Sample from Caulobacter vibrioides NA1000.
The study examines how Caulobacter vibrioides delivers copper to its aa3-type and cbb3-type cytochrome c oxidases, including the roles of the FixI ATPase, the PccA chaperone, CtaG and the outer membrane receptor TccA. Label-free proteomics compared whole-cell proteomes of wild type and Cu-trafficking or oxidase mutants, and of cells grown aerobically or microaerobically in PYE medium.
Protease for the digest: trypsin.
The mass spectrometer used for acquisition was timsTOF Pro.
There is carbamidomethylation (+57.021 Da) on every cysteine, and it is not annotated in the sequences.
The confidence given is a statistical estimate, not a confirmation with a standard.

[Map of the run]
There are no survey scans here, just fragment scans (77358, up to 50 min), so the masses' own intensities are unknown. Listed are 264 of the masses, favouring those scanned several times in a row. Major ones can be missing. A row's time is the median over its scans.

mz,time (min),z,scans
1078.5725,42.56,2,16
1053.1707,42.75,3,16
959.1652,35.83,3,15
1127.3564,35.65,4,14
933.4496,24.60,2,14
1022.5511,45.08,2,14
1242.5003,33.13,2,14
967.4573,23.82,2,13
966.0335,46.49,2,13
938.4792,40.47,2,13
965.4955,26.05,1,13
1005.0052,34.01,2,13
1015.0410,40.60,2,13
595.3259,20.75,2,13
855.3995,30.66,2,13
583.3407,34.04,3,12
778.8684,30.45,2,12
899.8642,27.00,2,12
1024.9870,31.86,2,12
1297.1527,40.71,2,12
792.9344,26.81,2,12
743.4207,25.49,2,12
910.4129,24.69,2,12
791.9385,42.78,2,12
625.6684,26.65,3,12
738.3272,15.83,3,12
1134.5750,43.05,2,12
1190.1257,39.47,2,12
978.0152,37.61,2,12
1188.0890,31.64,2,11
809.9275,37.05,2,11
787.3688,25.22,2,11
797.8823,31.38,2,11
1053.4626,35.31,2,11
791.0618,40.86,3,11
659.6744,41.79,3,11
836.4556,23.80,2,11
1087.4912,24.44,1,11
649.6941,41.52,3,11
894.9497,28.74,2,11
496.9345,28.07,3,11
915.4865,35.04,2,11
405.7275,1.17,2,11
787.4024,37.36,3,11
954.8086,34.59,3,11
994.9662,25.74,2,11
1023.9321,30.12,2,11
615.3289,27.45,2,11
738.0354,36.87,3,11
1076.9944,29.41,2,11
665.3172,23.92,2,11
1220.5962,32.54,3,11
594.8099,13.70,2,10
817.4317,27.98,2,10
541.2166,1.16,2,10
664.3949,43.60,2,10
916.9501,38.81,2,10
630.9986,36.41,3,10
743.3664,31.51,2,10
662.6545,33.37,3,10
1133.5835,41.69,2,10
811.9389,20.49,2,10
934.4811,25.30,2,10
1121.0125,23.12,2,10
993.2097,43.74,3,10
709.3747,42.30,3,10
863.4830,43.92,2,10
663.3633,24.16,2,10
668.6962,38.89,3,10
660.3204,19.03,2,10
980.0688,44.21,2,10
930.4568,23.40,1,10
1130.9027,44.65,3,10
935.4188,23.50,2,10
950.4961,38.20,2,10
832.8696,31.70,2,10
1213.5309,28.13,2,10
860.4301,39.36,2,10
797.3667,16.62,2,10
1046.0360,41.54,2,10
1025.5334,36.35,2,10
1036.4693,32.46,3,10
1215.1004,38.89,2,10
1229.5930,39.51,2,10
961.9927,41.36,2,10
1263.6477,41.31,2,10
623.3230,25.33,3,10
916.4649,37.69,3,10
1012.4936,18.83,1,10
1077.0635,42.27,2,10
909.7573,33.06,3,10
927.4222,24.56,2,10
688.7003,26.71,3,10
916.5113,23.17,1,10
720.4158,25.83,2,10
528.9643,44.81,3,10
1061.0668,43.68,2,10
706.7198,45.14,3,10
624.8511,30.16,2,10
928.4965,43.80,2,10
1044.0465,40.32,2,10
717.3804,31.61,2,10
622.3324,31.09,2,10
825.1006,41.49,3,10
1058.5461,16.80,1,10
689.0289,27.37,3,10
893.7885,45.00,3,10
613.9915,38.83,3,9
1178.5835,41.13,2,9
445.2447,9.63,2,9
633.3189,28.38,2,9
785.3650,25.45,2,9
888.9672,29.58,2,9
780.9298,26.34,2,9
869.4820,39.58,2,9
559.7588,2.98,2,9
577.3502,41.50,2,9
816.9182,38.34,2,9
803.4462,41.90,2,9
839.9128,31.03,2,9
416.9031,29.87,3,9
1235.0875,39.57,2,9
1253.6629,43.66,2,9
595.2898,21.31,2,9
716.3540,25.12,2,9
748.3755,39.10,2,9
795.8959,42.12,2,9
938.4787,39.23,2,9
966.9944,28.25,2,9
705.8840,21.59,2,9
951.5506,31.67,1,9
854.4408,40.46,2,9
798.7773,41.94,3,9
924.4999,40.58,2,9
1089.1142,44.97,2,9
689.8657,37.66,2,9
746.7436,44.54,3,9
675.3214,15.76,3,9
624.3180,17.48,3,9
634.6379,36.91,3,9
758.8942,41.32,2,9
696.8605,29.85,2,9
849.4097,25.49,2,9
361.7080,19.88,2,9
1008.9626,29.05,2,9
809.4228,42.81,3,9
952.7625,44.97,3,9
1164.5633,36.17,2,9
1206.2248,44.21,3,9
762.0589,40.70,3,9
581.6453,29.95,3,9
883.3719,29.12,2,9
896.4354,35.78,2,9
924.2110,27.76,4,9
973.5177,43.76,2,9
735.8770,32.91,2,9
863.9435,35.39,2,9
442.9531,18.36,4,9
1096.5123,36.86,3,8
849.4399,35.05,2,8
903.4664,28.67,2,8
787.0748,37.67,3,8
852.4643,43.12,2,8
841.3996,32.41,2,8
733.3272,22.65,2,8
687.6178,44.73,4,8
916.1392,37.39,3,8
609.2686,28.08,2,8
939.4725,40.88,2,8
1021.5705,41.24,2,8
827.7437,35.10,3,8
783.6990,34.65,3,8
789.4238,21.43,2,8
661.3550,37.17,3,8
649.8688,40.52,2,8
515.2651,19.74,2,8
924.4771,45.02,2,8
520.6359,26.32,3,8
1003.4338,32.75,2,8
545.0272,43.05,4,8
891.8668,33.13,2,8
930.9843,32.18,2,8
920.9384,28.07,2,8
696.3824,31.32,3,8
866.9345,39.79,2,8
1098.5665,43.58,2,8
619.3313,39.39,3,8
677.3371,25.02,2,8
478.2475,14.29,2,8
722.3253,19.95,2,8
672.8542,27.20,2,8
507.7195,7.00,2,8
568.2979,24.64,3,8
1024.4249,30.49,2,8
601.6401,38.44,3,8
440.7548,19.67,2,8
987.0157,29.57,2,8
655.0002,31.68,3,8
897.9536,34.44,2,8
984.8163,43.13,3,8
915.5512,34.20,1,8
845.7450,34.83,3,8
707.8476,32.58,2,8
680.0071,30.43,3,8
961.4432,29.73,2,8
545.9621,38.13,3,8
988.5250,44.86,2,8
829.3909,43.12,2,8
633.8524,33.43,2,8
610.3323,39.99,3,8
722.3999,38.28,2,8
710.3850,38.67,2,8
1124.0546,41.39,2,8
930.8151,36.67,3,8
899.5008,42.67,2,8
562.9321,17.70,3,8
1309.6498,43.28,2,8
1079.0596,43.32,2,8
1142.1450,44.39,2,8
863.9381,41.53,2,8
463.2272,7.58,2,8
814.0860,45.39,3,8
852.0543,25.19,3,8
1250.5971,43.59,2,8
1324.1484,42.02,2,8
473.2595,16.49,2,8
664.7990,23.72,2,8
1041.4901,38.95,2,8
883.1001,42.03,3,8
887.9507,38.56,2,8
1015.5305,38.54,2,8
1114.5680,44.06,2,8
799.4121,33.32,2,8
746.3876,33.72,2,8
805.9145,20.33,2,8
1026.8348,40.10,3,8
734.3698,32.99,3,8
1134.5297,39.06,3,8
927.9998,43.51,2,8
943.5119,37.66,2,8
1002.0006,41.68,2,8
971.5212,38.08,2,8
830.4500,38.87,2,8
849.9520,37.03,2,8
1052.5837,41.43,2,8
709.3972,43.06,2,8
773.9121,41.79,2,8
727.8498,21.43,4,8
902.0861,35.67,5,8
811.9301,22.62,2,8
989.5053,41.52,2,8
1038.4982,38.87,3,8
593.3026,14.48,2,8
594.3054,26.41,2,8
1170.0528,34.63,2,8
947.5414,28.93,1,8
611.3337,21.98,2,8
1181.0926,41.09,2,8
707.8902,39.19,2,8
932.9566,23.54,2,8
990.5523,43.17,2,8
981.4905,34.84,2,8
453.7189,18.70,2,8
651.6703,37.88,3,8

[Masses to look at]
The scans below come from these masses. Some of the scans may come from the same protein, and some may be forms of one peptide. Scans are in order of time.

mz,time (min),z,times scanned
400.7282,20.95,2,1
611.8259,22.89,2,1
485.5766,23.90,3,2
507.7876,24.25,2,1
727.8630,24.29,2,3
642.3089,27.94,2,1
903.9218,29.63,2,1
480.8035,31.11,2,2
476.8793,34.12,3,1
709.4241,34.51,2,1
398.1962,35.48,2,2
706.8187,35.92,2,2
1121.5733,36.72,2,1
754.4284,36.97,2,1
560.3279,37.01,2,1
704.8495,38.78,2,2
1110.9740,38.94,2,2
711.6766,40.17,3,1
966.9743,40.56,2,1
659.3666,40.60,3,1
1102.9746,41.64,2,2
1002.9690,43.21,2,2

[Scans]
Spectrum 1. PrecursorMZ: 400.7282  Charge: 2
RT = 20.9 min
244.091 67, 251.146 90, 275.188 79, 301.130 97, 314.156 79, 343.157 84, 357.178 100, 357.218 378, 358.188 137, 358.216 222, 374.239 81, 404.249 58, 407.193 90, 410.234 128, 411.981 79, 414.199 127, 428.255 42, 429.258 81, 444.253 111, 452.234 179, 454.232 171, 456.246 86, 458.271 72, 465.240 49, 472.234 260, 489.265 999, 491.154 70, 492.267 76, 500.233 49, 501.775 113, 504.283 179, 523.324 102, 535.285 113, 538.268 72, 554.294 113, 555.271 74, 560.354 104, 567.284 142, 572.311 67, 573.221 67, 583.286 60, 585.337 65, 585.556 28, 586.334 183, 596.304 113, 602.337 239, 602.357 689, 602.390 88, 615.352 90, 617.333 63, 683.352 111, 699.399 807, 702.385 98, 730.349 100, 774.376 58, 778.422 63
Proposed sequence: TPLDQVK (confident)
Marked peaks:
* 374.24 = y3
* 489.27 = y4
* 602.36 = y5
* 699.40 = y6
* 555.27 = b5
* 357.22 = y3-17
* 472.23 = y4-17
* 244.09 = int. DQ
* 357.18 = int. LDQ
* 456.25 = int. LDQV

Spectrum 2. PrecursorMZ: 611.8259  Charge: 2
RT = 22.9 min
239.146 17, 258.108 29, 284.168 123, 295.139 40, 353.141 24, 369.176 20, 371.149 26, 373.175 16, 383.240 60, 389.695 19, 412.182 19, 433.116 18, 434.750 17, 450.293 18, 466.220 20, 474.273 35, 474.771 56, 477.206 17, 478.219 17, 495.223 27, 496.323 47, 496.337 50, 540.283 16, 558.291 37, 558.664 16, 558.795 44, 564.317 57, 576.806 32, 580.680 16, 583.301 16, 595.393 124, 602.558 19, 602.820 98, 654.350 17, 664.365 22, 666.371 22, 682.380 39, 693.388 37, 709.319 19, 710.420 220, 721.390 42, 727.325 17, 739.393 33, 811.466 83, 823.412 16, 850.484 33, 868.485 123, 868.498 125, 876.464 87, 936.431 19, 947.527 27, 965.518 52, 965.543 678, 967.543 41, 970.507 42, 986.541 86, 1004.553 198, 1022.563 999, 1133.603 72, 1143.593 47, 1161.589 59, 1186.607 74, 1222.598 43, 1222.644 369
Proposed sequence: AEGVFTLSAATR (possible)
Marked peaks:
* 965.54 = y9
* 1022.56 = y10
* 258.11 = b3
* 876.46 = b9
* 947.53 = y9-18
* 474.27 = y9-18^2+
* 1004.55 = y10-18
* 1133.60 = y11-18
* 602.82 = precursor-18^2+
* 1222.64 = precursor

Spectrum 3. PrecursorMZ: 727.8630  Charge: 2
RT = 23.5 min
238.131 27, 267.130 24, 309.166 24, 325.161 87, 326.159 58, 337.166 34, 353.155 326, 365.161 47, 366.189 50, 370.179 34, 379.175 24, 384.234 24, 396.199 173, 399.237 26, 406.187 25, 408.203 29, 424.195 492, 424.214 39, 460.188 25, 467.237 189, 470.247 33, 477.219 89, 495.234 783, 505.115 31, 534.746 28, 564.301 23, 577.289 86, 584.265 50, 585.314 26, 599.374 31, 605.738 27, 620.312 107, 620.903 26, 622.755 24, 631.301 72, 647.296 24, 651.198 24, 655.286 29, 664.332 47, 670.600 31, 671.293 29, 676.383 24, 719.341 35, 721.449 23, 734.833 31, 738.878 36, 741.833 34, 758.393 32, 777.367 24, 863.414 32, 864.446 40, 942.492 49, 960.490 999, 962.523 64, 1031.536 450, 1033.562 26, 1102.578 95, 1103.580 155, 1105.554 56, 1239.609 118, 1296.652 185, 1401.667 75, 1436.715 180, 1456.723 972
Proposed sequence: SAGHAAPSLSCGALR (probable)
Marked peaks:
* 960.49 = y9
* 1031.54 = y10
* 1102.58 = y11
* 1239.61 = y12
* 620.31 = y12^2+
* 1296.65 = y13
* 353.16 = b4
* 424.20 = b5
* 495.23 = b6
* 584.27 = b13^2+
* 399.24 = y4-17
* 758.39 = y7-18
* 942.49 = y9-18
* 406.19 = b5-18
* 477.22 = b6-18
* 325.16 = a4
* 396.20 = a5
* 467.24 = a6
* 719.34 = precursor-17^2+

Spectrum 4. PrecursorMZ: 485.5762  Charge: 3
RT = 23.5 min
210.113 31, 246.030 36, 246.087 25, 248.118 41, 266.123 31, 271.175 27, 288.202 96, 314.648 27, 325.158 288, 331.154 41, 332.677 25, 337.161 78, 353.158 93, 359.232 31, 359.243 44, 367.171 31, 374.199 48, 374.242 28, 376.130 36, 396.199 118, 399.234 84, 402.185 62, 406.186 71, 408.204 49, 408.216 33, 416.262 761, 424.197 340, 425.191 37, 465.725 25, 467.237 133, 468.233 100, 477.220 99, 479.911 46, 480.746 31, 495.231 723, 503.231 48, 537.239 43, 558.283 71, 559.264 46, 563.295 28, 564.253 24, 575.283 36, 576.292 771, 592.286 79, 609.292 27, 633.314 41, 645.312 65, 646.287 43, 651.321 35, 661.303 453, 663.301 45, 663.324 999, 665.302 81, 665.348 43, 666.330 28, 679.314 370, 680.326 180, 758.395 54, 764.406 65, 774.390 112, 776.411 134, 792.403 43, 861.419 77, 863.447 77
The same neutral mass as scan 3, in a different charge state and at about the same time. Shared peaks include that scan's b4, b5 and b6.
Proposed sequence: SAGHAAPSLSCGALR (confident)
Marked peaks:
* 288.20 = y2
* 359.24 = y3
* 416.26 = y4
* 576.29 = y5
* 663.32 = y6
* 776.41 = y7
* 863.45 = y8
* 480.75 = y9^2+
* 353.16 = b4
* 424.20 = b5
* 495.23 = b6
* 248.12 = b6^2+
* 592.29 = b7
* 679.31 = b8
* 792.40 = b9
* 271.18 = y2-17
* 399.23 = y4-17
* 559.26 = y5-17
* 645.31 = y6-18
* 758.40 = y7-18
* 406.19 = b5-18
* 477.22 = b6-18
* 661.30 = b8-18
* 331.15 = b8-18^2+
* 774.39 = b9-18
* 861.42 = b10-18
* 396.20 = a5
* 467.24 = a6
* 651.32 = a8
* 764.41 = a9
* 337.16 = int. AGHA
* 376.13 = int. SCGA

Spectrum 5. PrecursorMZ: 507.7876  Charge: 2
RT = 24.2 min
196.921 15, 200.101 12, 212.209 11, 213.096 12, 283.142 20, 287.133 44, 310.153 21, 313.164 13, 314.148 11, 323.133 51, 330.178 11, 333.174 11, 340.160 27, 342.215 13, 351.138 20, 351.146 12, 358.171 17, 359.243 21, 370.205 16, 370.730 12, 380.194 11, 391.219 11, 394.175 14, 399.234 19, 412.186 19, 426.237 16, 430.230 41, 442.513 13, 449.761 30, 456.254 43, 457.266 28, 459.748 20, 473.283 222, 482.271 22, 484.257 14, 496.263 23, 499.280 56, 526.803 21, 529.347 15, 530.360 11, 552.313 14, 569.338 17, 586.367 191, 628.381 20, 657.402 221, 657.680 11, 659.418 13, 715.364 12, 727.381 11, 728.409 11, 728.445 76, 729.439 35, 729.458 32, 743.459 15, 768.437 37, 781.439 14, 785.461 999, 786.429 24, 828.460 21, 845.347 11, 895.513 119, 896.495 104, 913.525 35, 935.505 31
Proposed sequence: TQGAAINALR (confident)
Marked peaks:
* 359.24 = y3
* 473.28 = y4
* 586.37 = y5
* 657.40 = y6
* 728.45 = y7
* 785.46 = y8
* 913.53 = y9
* 457.27 = y9^2+
* 287.13 = b3
* 358.17 = b4
* 727.38 = b8
* 342.22 = y3-17
* 456.25 = y4-17
* 569.34 = y5-17
* 768.44 = y8-17
* 896.50 = y9-17
* 340.16 = b4-18
* 412.19 = b5-17
* 330.18 = a4
* 499.28 = precursor-17^2+
* 370.21 = int. AAIN

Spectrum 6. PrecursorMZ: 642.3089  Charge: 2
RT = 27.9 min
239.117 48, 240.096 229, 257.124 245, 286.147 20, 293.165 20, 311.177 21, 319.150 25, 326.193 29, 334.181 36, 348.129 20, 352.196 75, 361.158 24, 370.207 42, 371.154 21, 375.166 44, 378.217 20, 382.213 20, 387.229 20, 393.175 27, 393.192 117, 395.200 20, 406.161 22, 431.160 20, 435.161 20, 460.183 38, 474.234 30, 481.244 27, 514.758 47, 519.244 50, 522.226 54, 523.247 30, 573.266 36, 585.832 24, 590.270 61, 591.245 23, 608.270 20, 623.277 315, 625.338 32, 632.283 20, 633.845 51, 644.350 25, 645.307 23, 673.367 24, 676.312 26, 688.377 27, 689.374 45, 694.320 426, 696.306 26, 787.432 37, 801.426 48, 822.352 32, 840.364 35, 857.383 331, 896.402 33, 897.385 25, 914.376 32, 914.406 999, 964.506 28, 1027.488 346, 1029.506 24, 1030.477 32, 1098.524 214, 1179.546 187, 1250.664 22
Proposed sequence: NAALGYATESMR (confident)
Marked peaks:
* 393.19 = y3
* 623.28 = y5
* 694.32 = y6
* 857.38 = y7
* 914.41 = y8
* 1027.49 = y9
* 1098.52 = y10
* 257.12 = b3
* 370.21 = b4
* 676.31 = y6-18
* 897.39 = y8-17
* 239.12 = b3-18
* 240.10 = b3-17
* 352.20 = b4-18
* 573.27 = b6-17
* 393.18 = int. GYAT

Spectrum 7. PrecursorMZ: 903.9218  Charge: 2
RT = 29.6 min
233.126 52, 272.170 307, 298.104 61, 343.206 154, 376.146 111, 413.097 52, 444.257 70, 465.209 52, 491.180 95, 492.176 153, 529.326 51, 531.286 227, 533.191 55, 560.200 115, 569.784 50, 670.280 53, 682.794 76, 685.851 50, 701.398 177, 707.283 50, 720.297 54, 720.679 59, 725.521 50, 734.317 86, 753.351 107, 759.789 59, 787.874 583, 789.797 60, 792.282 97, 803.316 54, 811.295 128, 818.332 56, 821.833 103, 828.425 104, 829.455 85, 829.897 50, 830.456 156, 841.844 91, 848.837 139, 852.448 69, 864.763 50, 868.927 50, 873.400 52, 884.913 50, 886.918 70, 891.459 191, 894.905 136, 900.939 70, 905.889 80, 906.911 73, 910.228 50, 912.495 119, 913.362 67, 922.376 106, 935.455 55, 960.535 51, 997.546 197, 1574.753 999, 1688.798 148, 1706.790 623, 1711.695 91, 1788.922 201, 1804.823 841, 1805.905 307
Proposed sequence: MTPYDDSPAQAVSTAPR (confident)
Marked peaks:
* 272.17 = y2
* 343.21 = y3
* 444.26 = y4
* 531.29 = y5
* 701.40 = y7
* 829.46 = y8
* 997.55 = y10
* 1574.75 = y15
* 787.87 = y15^2+
* 829.90 = y16-17^2+
* 792.28 = b7-18
* 894.91 = precursor-18^2+
* 491.18 = int. PYDD

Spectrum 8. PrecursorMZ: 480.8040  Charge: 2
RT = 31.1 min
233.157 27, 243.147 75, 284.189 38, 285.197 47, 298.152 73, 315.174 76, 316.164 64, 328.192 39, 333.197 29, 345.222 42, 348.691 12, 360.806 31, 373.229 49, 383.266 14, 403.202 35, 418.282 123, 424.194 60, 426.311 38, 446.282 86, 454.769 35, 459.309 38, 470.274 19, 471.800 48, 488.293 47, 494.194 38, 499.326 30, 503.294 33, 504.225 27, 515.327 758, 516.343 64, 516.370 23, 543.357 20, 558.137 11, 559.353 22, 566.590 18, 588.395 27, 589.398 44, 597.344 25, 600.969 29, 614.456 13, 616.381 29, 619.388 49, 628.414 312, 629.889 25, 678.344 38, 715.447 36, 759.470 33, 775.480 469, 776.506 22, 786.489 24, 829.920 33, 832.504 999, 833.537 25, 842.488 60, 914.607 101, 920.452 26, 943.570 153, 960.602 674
Proposed sequence: KGFIGLVAR (confident)
Marked peaks:
* 345.22 = y3
* 515.33 = y5
* 628.41 = y6
* 775.48 = y7
* 832.50 = y8
* 333.20 = b3
* 446.28 = b4
* 503.29 = b5
* 616.38 = b6
* 715.45 = b7
* 786.49 = b8
* 328.19 = y3-17
* 316.16 = b3-17
* 243.15 = b5-18^2+
* 418.28 = a4
* 471.80 = precursor-18^2+
* 960.60 = precursor
* 383.27 = int. IGLV

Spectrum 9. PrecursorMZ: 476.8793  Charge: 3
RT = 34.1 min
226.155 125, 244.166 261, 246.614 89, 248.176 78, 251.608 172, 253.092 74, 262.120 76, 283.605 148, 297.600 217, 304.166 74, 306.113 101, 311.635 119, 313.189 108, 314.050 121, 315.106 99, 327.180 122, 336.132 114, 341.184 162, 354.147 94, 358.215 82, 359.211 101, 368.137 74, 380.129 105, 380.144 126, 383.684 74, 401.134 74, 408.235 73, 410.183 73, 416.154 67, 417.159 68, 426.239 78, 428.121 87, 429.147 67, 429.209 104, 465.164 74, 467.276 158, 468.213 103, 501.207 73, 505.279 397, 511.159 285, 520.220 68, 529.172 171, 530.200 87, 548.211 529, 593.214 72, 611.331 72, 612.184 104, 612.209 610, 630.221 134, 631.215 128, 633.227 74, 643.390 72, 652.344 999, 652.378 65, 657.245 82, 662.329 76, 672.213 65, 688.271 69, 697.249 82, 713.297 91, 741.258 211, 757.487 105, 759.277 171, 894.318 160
Proposed sequence: EM[Oxidation]HDTFFFNPK (confident)
Marked peaks:
* 244.17 = y2
* 505.28 = y4
* 652.34 = y5
* 529.17 = b4
* 630.22 = b5
* 226.16 = y2-18
* 341.18 = y3-17
* 511.16 = b4-18
* 612.21 = b5-18
* 759.28 = b6-18
* 380.14 = b6-18^2+
* 501.21 = int. HDTF

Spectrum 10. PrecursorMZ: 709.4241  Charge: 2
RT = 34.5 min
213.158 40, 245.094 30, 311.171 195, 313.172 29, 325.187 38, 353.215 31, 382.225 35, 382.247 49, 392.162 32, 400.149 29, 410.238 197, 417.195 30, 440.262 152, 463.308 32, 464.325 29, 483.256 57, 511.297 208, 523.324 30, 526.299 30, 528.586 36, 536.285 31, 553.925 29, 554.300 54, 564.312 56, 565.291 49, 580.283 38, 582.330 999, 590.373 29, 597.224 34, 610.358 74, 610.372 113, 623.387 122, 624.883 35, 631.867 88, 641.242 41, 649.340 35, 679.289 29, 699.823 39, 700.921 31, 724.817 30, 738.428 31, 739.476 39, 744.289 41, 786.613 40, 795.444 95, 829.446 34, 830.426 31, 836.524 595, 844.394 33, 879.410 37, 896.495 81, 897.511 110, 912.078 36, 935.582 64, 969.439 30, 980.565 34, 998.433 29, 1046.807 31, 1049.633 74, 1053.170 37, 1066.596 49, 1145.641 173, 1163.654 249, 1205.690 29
Proposed sequence: TAPVNVPPPVVVTK (probable)
Marked peaks:
* 739.48 = y7
* 836.52 = y8
* 935.58 = y9
* 1049.63 = y10
* 623.39 = y12^2+
* 483.26 = b5
* 582.33 = b6
* 564.31 = b6-18
* 565.29 = b6-17
* 700.92 = precursor-17^2+
* 311.17 = int. PVN
Likely also present: GVVPGLTGQVAPAPR (2+, m/z 709.91): b5 410.24, y4 440.26, y5 511.30, b6 523.32, y6 610.37, y7 738.43, y8 795.44, y9 896.50, y11 1066.60, y12 1163.65

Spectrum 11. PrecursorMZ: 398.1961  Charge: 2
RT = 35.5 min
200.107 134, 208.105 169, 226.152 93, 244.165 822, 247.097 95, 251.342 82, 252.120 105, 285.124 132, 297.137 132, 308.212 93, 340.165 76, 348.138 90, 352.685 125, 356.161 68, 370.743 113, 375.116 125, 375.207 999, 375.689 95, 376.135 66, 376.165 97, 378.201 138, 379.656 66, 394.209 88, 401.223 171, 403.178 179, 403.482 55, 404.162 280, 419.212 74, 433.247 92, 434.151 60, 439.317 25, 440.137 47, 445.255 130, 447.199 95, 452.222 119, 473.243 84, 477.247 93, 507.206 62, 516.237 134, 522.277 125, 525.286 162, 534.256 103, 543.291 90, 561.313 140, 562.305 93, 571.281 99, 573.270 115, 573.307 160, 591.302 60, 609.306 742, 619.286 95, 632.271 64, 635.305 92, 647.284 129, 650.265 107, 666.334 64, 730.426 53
Proposed sequence: no confident match

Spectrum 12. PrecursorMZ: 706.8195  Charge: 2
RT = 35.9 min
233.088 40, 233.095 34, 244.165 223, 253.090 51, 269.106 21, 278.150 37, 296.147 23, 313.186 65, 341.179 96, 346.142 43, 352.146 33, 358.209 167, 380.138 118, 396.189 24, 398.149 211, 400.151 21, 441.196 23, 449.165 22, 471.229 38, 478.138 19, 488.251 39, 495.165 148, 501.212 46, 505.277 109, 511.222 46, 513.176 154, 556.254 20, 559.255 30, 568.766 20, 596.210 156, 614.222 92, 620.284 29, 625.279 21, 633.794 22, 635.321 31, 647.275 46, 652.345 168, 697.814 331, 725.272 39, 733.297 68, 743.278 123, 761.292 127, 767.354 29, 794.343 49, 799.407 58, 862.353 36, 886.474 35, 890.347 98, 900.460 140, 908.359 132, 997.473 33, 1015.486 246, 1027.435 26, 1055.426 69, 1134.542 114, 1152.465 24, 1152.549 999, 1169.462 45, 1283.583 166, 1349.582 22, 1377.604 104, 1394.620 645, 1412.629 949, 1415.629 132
Compared with scan 9, this peptide measures about 15.99 Da lighter. Recurring here: that scan's y2, y4 and y5. Moved by the same mass: that scan's b4 to 513.18, b5 to 614.22.
Proposed sequence: EMHDTFFFNPK (confident)
Marked peaks:
* 244.17 = y2
* 358.21 = y3
* 505.28 = y4
* 652.35 = y5
* 799.41 = y6
* 900.46 = y7
* 1015.49 = y8
* 1152.55 = y9
* 1283.58 = y10
* 398.15 = b3
* 513.18 = b4
* 614.22 = b5
* 761.29 = b6
* 908.36 = b7
* 1055.43 = b8
* 1169.46 = b9
* 341.18 = y3-17
* 488.25 = y4-17
* 635.32 = y5-17
* 997.47 = y8-18
* 1134.54 = y9-18
* 380.14 = b3-18
* 495.17 = b4-18
* 596.21 = b5-18
* 743.28 = b6-18
* 890.35 = b7-18
* 233.10 = a2
* 733.30 = a6
* 1027.44 = a8
* 697.81 = precursor-18^2+
* 1412.63 = precursor
* 269.11 = int. MH
* 396.19 = int. TFF
* 501.21 = int. HDTF
* 556.25 = int. FFFN

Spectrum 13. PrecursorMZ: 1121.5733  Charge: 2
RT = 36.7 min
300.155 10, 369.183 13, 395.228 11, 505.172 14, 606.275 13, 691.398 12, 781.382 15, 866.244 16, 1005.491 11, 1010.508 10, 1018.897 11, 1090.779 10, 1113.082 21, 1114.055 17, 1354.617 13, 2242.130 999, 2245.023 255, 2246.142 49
Proposed sequence: HLSSGALDELTLTTNGSQLER (possible)
Marked peaks:
* 1005.49 = y9
* 781.38 = b8
* 2242.13 = precursor

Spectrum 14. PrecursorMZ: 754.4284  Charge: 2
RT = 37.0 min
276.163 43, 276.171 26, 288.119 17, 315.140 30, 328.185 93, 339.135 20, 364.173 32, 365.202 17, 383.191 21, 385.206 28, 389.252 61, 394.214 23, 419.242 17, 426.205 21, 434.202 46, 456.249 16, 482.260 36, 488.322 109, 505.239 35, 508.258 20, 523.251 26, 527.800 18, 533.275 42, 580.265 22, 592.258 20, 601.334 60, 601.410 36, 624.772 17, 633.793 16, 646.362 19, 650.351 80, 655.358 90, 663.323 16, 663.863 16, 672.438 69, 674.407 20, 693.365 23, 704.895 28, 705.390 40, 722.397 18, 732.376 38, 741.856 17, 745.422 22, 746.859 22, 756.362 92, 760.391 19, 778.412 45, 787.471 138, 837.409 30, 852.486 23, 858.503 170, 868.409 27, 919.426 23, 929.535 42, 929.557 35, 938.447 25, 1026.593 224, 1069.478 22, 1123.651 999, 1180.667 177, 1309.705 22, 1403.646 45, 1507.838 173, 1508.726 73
Proposed sequence: VVEGPPAADAIVLTR (confident)
Marked peaks:
* 276.16 = y2
* 389.25 = y3
* 488.32 = y4
* 601.41 = y5
* 672.44 = y6
* 787.47 = y7
* 858.50 = y8
* 929.54 = y9
* 1026.59 = y10
* 1123.65 = y11
* 1180.67 = y12
* 1309.71 = y13
* 655.36 = y13^2+
* 704.90 = y14^2+
* 328.19 = b3
* 385.21 = b4
* 482.26 = b5
* 650.35 = b7
* 646.36 = y13-18^2+
* 745.42 = precursor-18^2+
* 1507.84 = precursor
* 383.19 = int. VEGP
* 523.25 = int. PPAADA

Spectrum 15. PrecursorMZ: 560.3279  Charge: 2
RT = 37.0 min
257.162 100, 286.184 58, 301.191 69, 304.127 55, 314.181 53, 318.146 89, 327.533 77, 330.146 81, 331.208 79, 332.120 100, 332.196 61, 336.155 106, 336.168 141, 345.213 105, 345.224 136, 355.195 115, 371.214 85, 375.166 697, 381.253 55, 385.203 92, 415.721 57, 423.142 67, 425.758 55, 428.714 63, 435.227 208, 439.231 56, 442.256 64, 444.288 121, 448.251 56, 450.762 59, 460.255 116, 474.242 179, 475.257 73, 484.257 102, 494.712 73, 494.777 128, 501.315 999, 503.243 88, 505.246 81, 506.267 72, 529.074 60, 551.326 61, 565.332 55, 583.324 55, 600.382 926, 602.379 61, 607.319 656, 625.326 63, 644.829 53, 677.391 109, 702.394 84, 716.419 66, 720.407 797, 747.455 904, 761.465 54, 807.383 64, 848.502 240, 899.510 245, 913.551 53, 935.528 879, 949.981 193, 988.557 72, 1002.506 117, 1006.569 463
Proposed sequence: LASTFVGLGVR (confident)
Marked peaks:
* 331.21 = y3
* 444.29 = y4
* 501.32 = y5
* 600.38 = y6
* 747.46 = y7
* 848.50 = y8
* 935.53 = y9
* 1006.57 = y10
* 257.16 = y2-17
* 314.18 = y3-17
* 988.56 = y10-18
* 494.78 = y10-18^2+
* 355.20 = b4-18
* 551.33 = precursor-18^2+
* 318.15 = int. STF-18
* 336.16 = int. STF
* 435.23 = int. STFV

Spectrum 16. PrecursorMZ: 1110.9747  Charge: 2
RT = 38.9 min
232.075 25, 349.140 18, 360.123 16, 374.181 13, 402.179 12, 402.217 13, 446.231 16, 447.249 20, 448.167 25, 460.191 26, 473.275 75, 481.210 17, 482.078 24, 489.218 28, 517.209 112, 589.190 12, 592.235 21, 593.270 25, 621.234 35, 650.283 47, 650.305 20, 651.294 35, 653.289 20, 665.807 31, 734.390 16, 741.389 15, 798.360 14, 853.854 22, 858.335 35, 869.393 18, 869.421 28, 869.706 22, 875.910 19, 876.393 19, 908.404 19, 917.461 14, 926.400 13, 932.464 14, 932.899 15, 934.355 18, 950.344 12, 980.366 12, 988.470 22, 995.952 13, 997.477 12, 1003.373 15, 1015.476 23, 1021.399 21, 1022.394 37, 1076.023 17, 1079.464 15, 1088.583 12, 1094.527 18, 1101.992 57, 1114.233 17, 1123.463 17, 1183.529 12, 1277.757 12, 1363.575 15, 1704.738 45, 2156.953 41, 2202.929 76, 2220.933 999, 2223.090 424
Proposed sequence: ACGIDPDEYQGFAFGM[Oxidation]GVDR (probable)
Marked peaks:
* 446.23 = y4
* 593.27 = y5
* 650.28 = y6
* 1015.48 = y9
* 1704.74 = y15
* 232.08 = b2
* 402.18 = b4
* 517.21 = b5
* 858.34 = b8
* 1021.40 = b9
* 1183.53 = y11-17
* 1003.37 = b9-18
* 2220.93 = precursor

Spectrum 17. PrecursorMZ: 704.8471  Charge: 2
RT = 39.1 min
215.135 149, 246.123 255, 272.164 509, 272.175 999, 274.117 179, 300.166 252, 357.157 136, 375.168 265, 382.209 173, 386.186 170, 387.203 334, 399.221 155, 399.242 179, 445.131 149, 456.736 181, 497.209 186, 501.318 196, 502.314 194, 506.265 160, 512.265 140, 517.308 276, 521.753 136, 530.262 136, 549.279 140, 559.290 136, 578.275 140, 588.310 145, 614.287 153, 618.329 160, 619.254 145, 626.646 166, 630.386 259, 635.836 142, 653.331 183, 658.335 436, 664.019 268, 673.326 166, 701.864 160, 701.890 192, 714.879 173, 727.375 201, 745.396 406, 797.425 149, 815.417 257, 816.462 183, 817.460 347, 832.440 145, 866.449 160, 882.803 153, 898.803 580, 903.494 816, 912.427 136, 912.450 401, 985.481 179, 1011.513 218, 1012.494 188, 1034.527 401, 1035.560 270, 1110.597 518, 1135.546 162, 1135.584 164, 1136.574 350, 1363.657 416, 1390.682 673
Proposed sequence: SWTMSADLLQTR (confident)
Marked peaks:
* 517.31 = y4
* 630.39 = y5
* 816.46 = y7
* 903.49 = y8
* 1034.53 = y9
* 1135.58 = y10
* 274.12 = b2
* 375.17 = b3
* 387.20 = y3-17
* 559.29 = y10-18^2+
* 357.16 = b3-18
* 246.12 = a2

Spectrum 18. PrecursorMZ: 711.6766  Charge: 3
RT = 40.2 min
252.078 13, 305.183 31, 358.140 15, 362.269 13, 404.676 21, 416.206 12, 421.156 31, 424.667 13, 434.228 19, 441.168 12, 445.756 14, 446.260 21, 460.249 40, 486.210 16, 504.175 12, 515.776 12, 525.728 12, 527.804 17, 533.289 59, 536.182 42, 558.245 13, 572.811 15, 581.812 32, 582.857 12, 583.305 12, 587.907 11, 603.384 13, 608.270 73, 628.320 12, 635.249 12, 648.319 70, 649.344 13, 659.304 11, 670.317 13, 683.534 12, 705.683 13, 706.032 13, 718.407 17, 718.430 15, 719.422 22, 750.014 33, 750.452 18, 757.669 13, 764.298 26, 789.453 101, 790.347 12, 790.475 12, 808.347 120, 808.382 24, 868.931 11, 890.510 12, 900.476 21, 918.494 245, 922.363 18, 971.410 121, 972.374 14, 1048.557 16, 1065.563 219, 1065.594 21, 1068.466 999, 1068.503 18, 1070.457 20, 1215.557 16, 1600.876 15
Proposed sequence: KLFTLDAEFPYCDVETGK (confident)
Marked peaks:
* 305.18 = y3
* 434.23 = y4
* 533.29 = y5
* 648.32 = y6
* 808.35 = y7
* 404.68 = y7^2+
* 971.41 = y8
* 486.21 = y8^2+
* 1068.47 = y9
* 1215.56 = y10
* 608.27 = y10^2+
* 603.38 = b5
* 718.41 = b6
* 789.45 = b7
* 918.49 = b8
* 1065.56 = b9
* 581.81 = b10^2+
* 416.21 = y4-18
* 790.35 = y7-18
* 525.73 = y9-18^2+
* 900.48 = b8-18
* 572.81 = b10-18^2+
* 705.68 = precursor-18^3+
* 421.16 = int. PYC
* 504.18 = int. CDVE
* 536.18 = int. PYCD
* 635.25 = int. PYCDV

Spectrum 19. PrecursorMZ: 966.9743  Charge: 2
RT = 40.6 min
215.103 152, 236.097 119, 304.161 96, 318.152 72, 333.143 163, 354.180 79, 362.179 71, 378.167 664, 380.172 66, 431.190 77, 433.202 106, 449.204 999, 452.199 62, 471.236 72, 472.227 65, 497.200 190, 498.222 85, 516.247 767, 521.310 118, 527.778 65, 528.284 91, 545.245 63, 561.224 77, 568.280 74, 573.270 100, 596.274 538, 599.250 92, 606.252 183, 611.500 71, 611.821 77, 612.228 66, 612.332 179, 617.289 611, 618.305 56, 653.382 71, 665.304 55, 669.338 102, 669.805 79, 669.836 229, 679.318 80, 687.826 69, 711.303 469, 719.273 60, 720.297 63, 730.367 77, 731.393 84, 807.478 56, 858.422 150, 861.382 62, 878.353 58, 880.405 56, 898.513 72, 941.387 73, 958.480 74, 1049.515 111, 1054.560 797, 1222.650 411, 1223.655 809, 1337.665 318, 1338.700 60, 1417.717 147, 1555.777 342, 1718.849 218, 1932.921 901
Proposed sequence: DVYAFDPAPVQLTPDER (confident)
Marked peaks:
* 304.16 = y2
* 516.25 = y4
* 617.29 = y5
* 730.37 = y6
* 858.42 = y7
* 1054.56 = y9
* 527.78 = y9^2+
* 1222.65 = y11
* 611.82 = y11^2+
* 1337.67 = y12
* 669.34 = y12^2+
* 1555.78 = y14
* 1718.85 = y15
* 215.10 = b2
* 378.17 = b3
* 449.20 = b4
* 596.27 = b5
* 711.30 = b6
* 1417.72 = b13
* 498.22 = y4-18
* 431.19 = b4-18
* 861.38 = b8-18
* 568.28 = a5

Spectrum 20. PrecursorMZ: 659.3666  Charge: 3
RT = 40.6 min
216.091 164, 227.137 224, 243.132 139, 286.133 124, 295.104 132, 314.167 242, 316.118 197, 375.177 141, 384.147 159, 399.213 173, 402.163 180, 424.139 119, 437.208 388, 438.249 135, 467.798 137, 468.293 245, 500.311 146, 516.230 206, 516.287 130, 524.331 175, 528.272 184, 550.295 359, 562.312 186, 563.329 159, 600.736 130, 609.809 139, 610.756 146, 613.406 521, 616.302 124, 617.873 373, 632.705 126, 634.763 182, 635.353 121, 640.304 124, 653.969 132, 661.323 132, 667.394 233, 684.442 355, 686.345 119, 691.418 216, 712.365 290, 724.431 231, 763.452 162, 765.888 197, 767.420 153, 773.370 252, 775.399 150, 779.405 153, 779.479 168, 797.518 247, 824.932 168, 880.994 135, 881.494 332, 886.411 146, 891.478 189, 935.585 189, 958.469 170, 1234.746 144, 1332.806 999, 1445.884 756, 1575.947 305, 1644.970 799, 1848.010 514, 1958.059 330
Proposed sequence: GASDAELVDAIHLAIGAKPK (confident)
Marked peaks:
* 500.31 = y5
* 613.41 = y6
* 684.44 = y7
* 797.52 = y8
* 467.80 = y9^2+
* 524.33 = y10^2+
* 1332.81 = y13
* 1445.88 = y14
* 880.99 = y17^2+
* 1848.01 = y18
* 402.16 = b5
* 227.14 = y2-17
* 384.15 = b5-18

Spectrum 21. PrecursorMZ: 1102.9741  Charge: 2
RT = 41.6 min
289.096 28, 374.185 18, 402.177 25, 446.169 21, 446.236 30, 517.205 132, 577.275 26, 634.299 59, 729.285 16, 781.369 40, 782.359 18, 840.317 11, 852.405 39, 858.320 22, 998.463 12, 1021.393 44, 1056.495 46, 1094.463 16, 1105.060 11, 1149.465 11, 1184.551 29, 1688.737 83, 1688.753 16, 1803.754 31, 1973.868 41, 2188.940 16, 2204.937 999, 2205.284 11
Compared with scan 16, this peptide measures about 16.00 Da lighter. Shared peaks include scan 16's b4, b5, b8, b9 and y4. Moved by the same mass: scan 16's y5 to 577.28, y15 to 1688.74.
Proposed sequence: ACGIDPDEYQGFAFGMGVDR (confident)
Marked peaks:
* 446.24 = y4
* 577.28 = y5
* 634.30 = y6
* 781.37 = y7
* 852.41 = y8
* 1056.50 = y10
* 1184.55 = y11
* 1688.74 = y15
* 1803.75 = y16
* 1973.87 = y18
* 289.10 = b3
* 402.18 = b4
* 517.21 = b5
* 729.29 = b7
* 858.32 = b8
* 1021.39 = b9
* 1149.47 = b10
* 840.32 = b8-18
* 374.19 = a4
* 1094.46 = precursor-17^2+
* 2204.94 = precursor
* 446.17 = int. CGID

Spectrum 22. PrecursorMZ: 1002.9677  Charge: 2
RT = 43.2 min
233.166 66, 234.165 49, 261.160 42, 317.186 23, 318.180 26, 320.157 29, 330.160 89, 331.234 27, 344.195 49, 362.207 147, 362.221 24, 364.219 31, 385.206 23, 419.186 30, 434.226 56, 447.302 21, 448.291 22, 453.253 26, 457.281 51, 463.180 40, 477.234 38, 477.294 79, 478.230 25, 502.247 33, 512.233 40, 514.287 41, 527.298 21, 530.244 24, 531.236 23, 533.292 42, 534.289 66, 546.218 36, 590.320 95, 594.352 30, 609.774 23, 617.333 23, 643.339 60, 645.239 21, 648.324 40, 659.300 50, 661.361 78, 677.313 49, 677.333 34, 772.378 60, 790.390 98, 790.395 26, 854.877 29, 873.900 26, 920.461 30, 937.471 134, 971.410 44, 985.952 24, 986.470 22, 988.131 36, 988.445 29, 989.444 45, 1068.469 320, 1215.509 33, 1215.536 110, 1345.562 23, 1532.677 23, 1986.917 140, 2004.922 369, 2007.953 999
Compared with scan 18, this peptide measures about 128.09 Da lighter. Recurring here: that scan's y4, y5, y6, y8, y9 and y10. Shifted by that mass: scan 18's b6 to 590.32 (b5 here), b7 to 661.36 (b6 here), b8 to 790.40 (b7 here), b9 to 937.47 (b8 here).
Proposed sequence: LFTLDAEFPYCDVETGK (confident)
Marked peaks:
* 434.23 = y4
* 533.29 = y5
* 648.32 = y6
* 971.41 = y8
* 1068.47 = y9
* 1215.54 = y10
* 261.16 = b2
* 362.21 = b3
* 590.32 = b5
* 661.36 = b6
* 790.40 = b7
* 937.47 = b8
* 344.20 = b3-18
* 457.28 = b4-18
* 643.34 = b6-18
* 772.38 = b7-18
* 233.17 = a2
* 2004.92 = precursor
* 463.18 = int. DAEF
* 477.23 = int. FTLD

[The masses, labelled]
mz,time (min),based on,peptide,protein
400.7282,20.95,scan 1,TPLDQVK,DUF1353 domain-containing protein (A0A0H3C324)
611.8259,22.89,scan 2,AEGVFTLSAATR (uncertain),"a variant or close relative of beta-N-acetylhexosaminidase (A0A0H3C3S4), if the peptide is right"
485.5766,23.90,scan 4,SAGHAAPSLSCGALR,Two-component response regulator (A0A0H3CBM5)
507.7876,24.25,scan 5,TQGAAINALR,pheS
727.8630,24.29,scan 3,SAGHAAPSLSCGALR,Two-component response regulator (A0A0H3CBM5)
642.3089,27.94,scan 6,NAALGYATESMR,rcdA
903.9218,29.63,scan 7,MTPYDDSPAQAVSTAPR,moaA
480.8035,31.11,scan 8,KGFIGLVAR,moaA
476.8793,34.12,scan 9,EM[Oxidation]HDTFFFNPK,pheS
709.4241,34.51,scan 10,TAPVNVPPPVVVTK,DUF1353 domain-containing protein (A0A0H3C324)
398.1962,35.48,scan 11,no label,-
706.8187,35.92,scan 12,EMHDTFFFNPK,pheS
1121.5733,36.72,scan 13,HLSSGALDELTLTTNGSQLER (uncertain),"moaA, if the peptide is right"
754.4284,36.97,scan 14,VVEGPPAADAIVLTR,beta-N-acetylhexosaminidase (A0A0H3C3S4)
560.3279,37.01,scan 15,LASTFVGLGVR,moaA
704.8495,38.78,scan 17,SWTMSADLLQTR,beta-N-acetylhexosaminidase (A0A0H3C3S4)
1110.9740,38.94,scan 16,ACGIDPDEYQGFAFGM[Oxidation]GVDR,pheS
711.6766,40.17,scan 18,KLFTLDAEFPYCDVETGK,DUF1353 domain-containing protein (A0A0H3C324)
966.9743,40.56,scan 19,DVYAFDPAPVQLTPDER,beta-N-acetylhexosaminidase (A0A0H3C3S4)
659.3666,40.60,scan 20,GASDAELVDAIHLAIGAKPK,moaA
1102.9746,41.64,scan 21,ACGIDPDEYQGFAFGMGVDR,pheS
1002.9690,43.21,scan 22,LFTLDAEFPYCDVETGK,DUF1353 domain-containing protein (A0A0H3C324)

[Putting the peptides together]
- Scans 1, 10, 18 and 22: 4 peptides of DUF1353 domain-containing protein (CCNA_00218, A0A0H3C324). These scans cover residues 62-79 and 217-237 of its 248 residues.
- Scans 5, 9, 12, 16 and 21: 3 peptides of Phenylalanine--tRNA ligase alpha subunit (pheS, B8H307). These scans cover residues 55-64, 153-163 and 298-317 of its 357 residues.
- Scans 7, 8, 15 and 20: 4 peptides of GTP 3',8-cyclase (moaA, Q9AC48). These scans cover residues 1-17, 71-81, 94-102 and 308-327 of its 349 residues. Scan 13 may belong here too.
- Scans 14, 17 and 19: 3 peptides of beta-N-acetylhexosaminidase (CCNA_00456, A0A0H3C3S4). These scans cover residues 83-97, 439-455 and 597-608 of its 757 residues. Scan 2 may belong here too.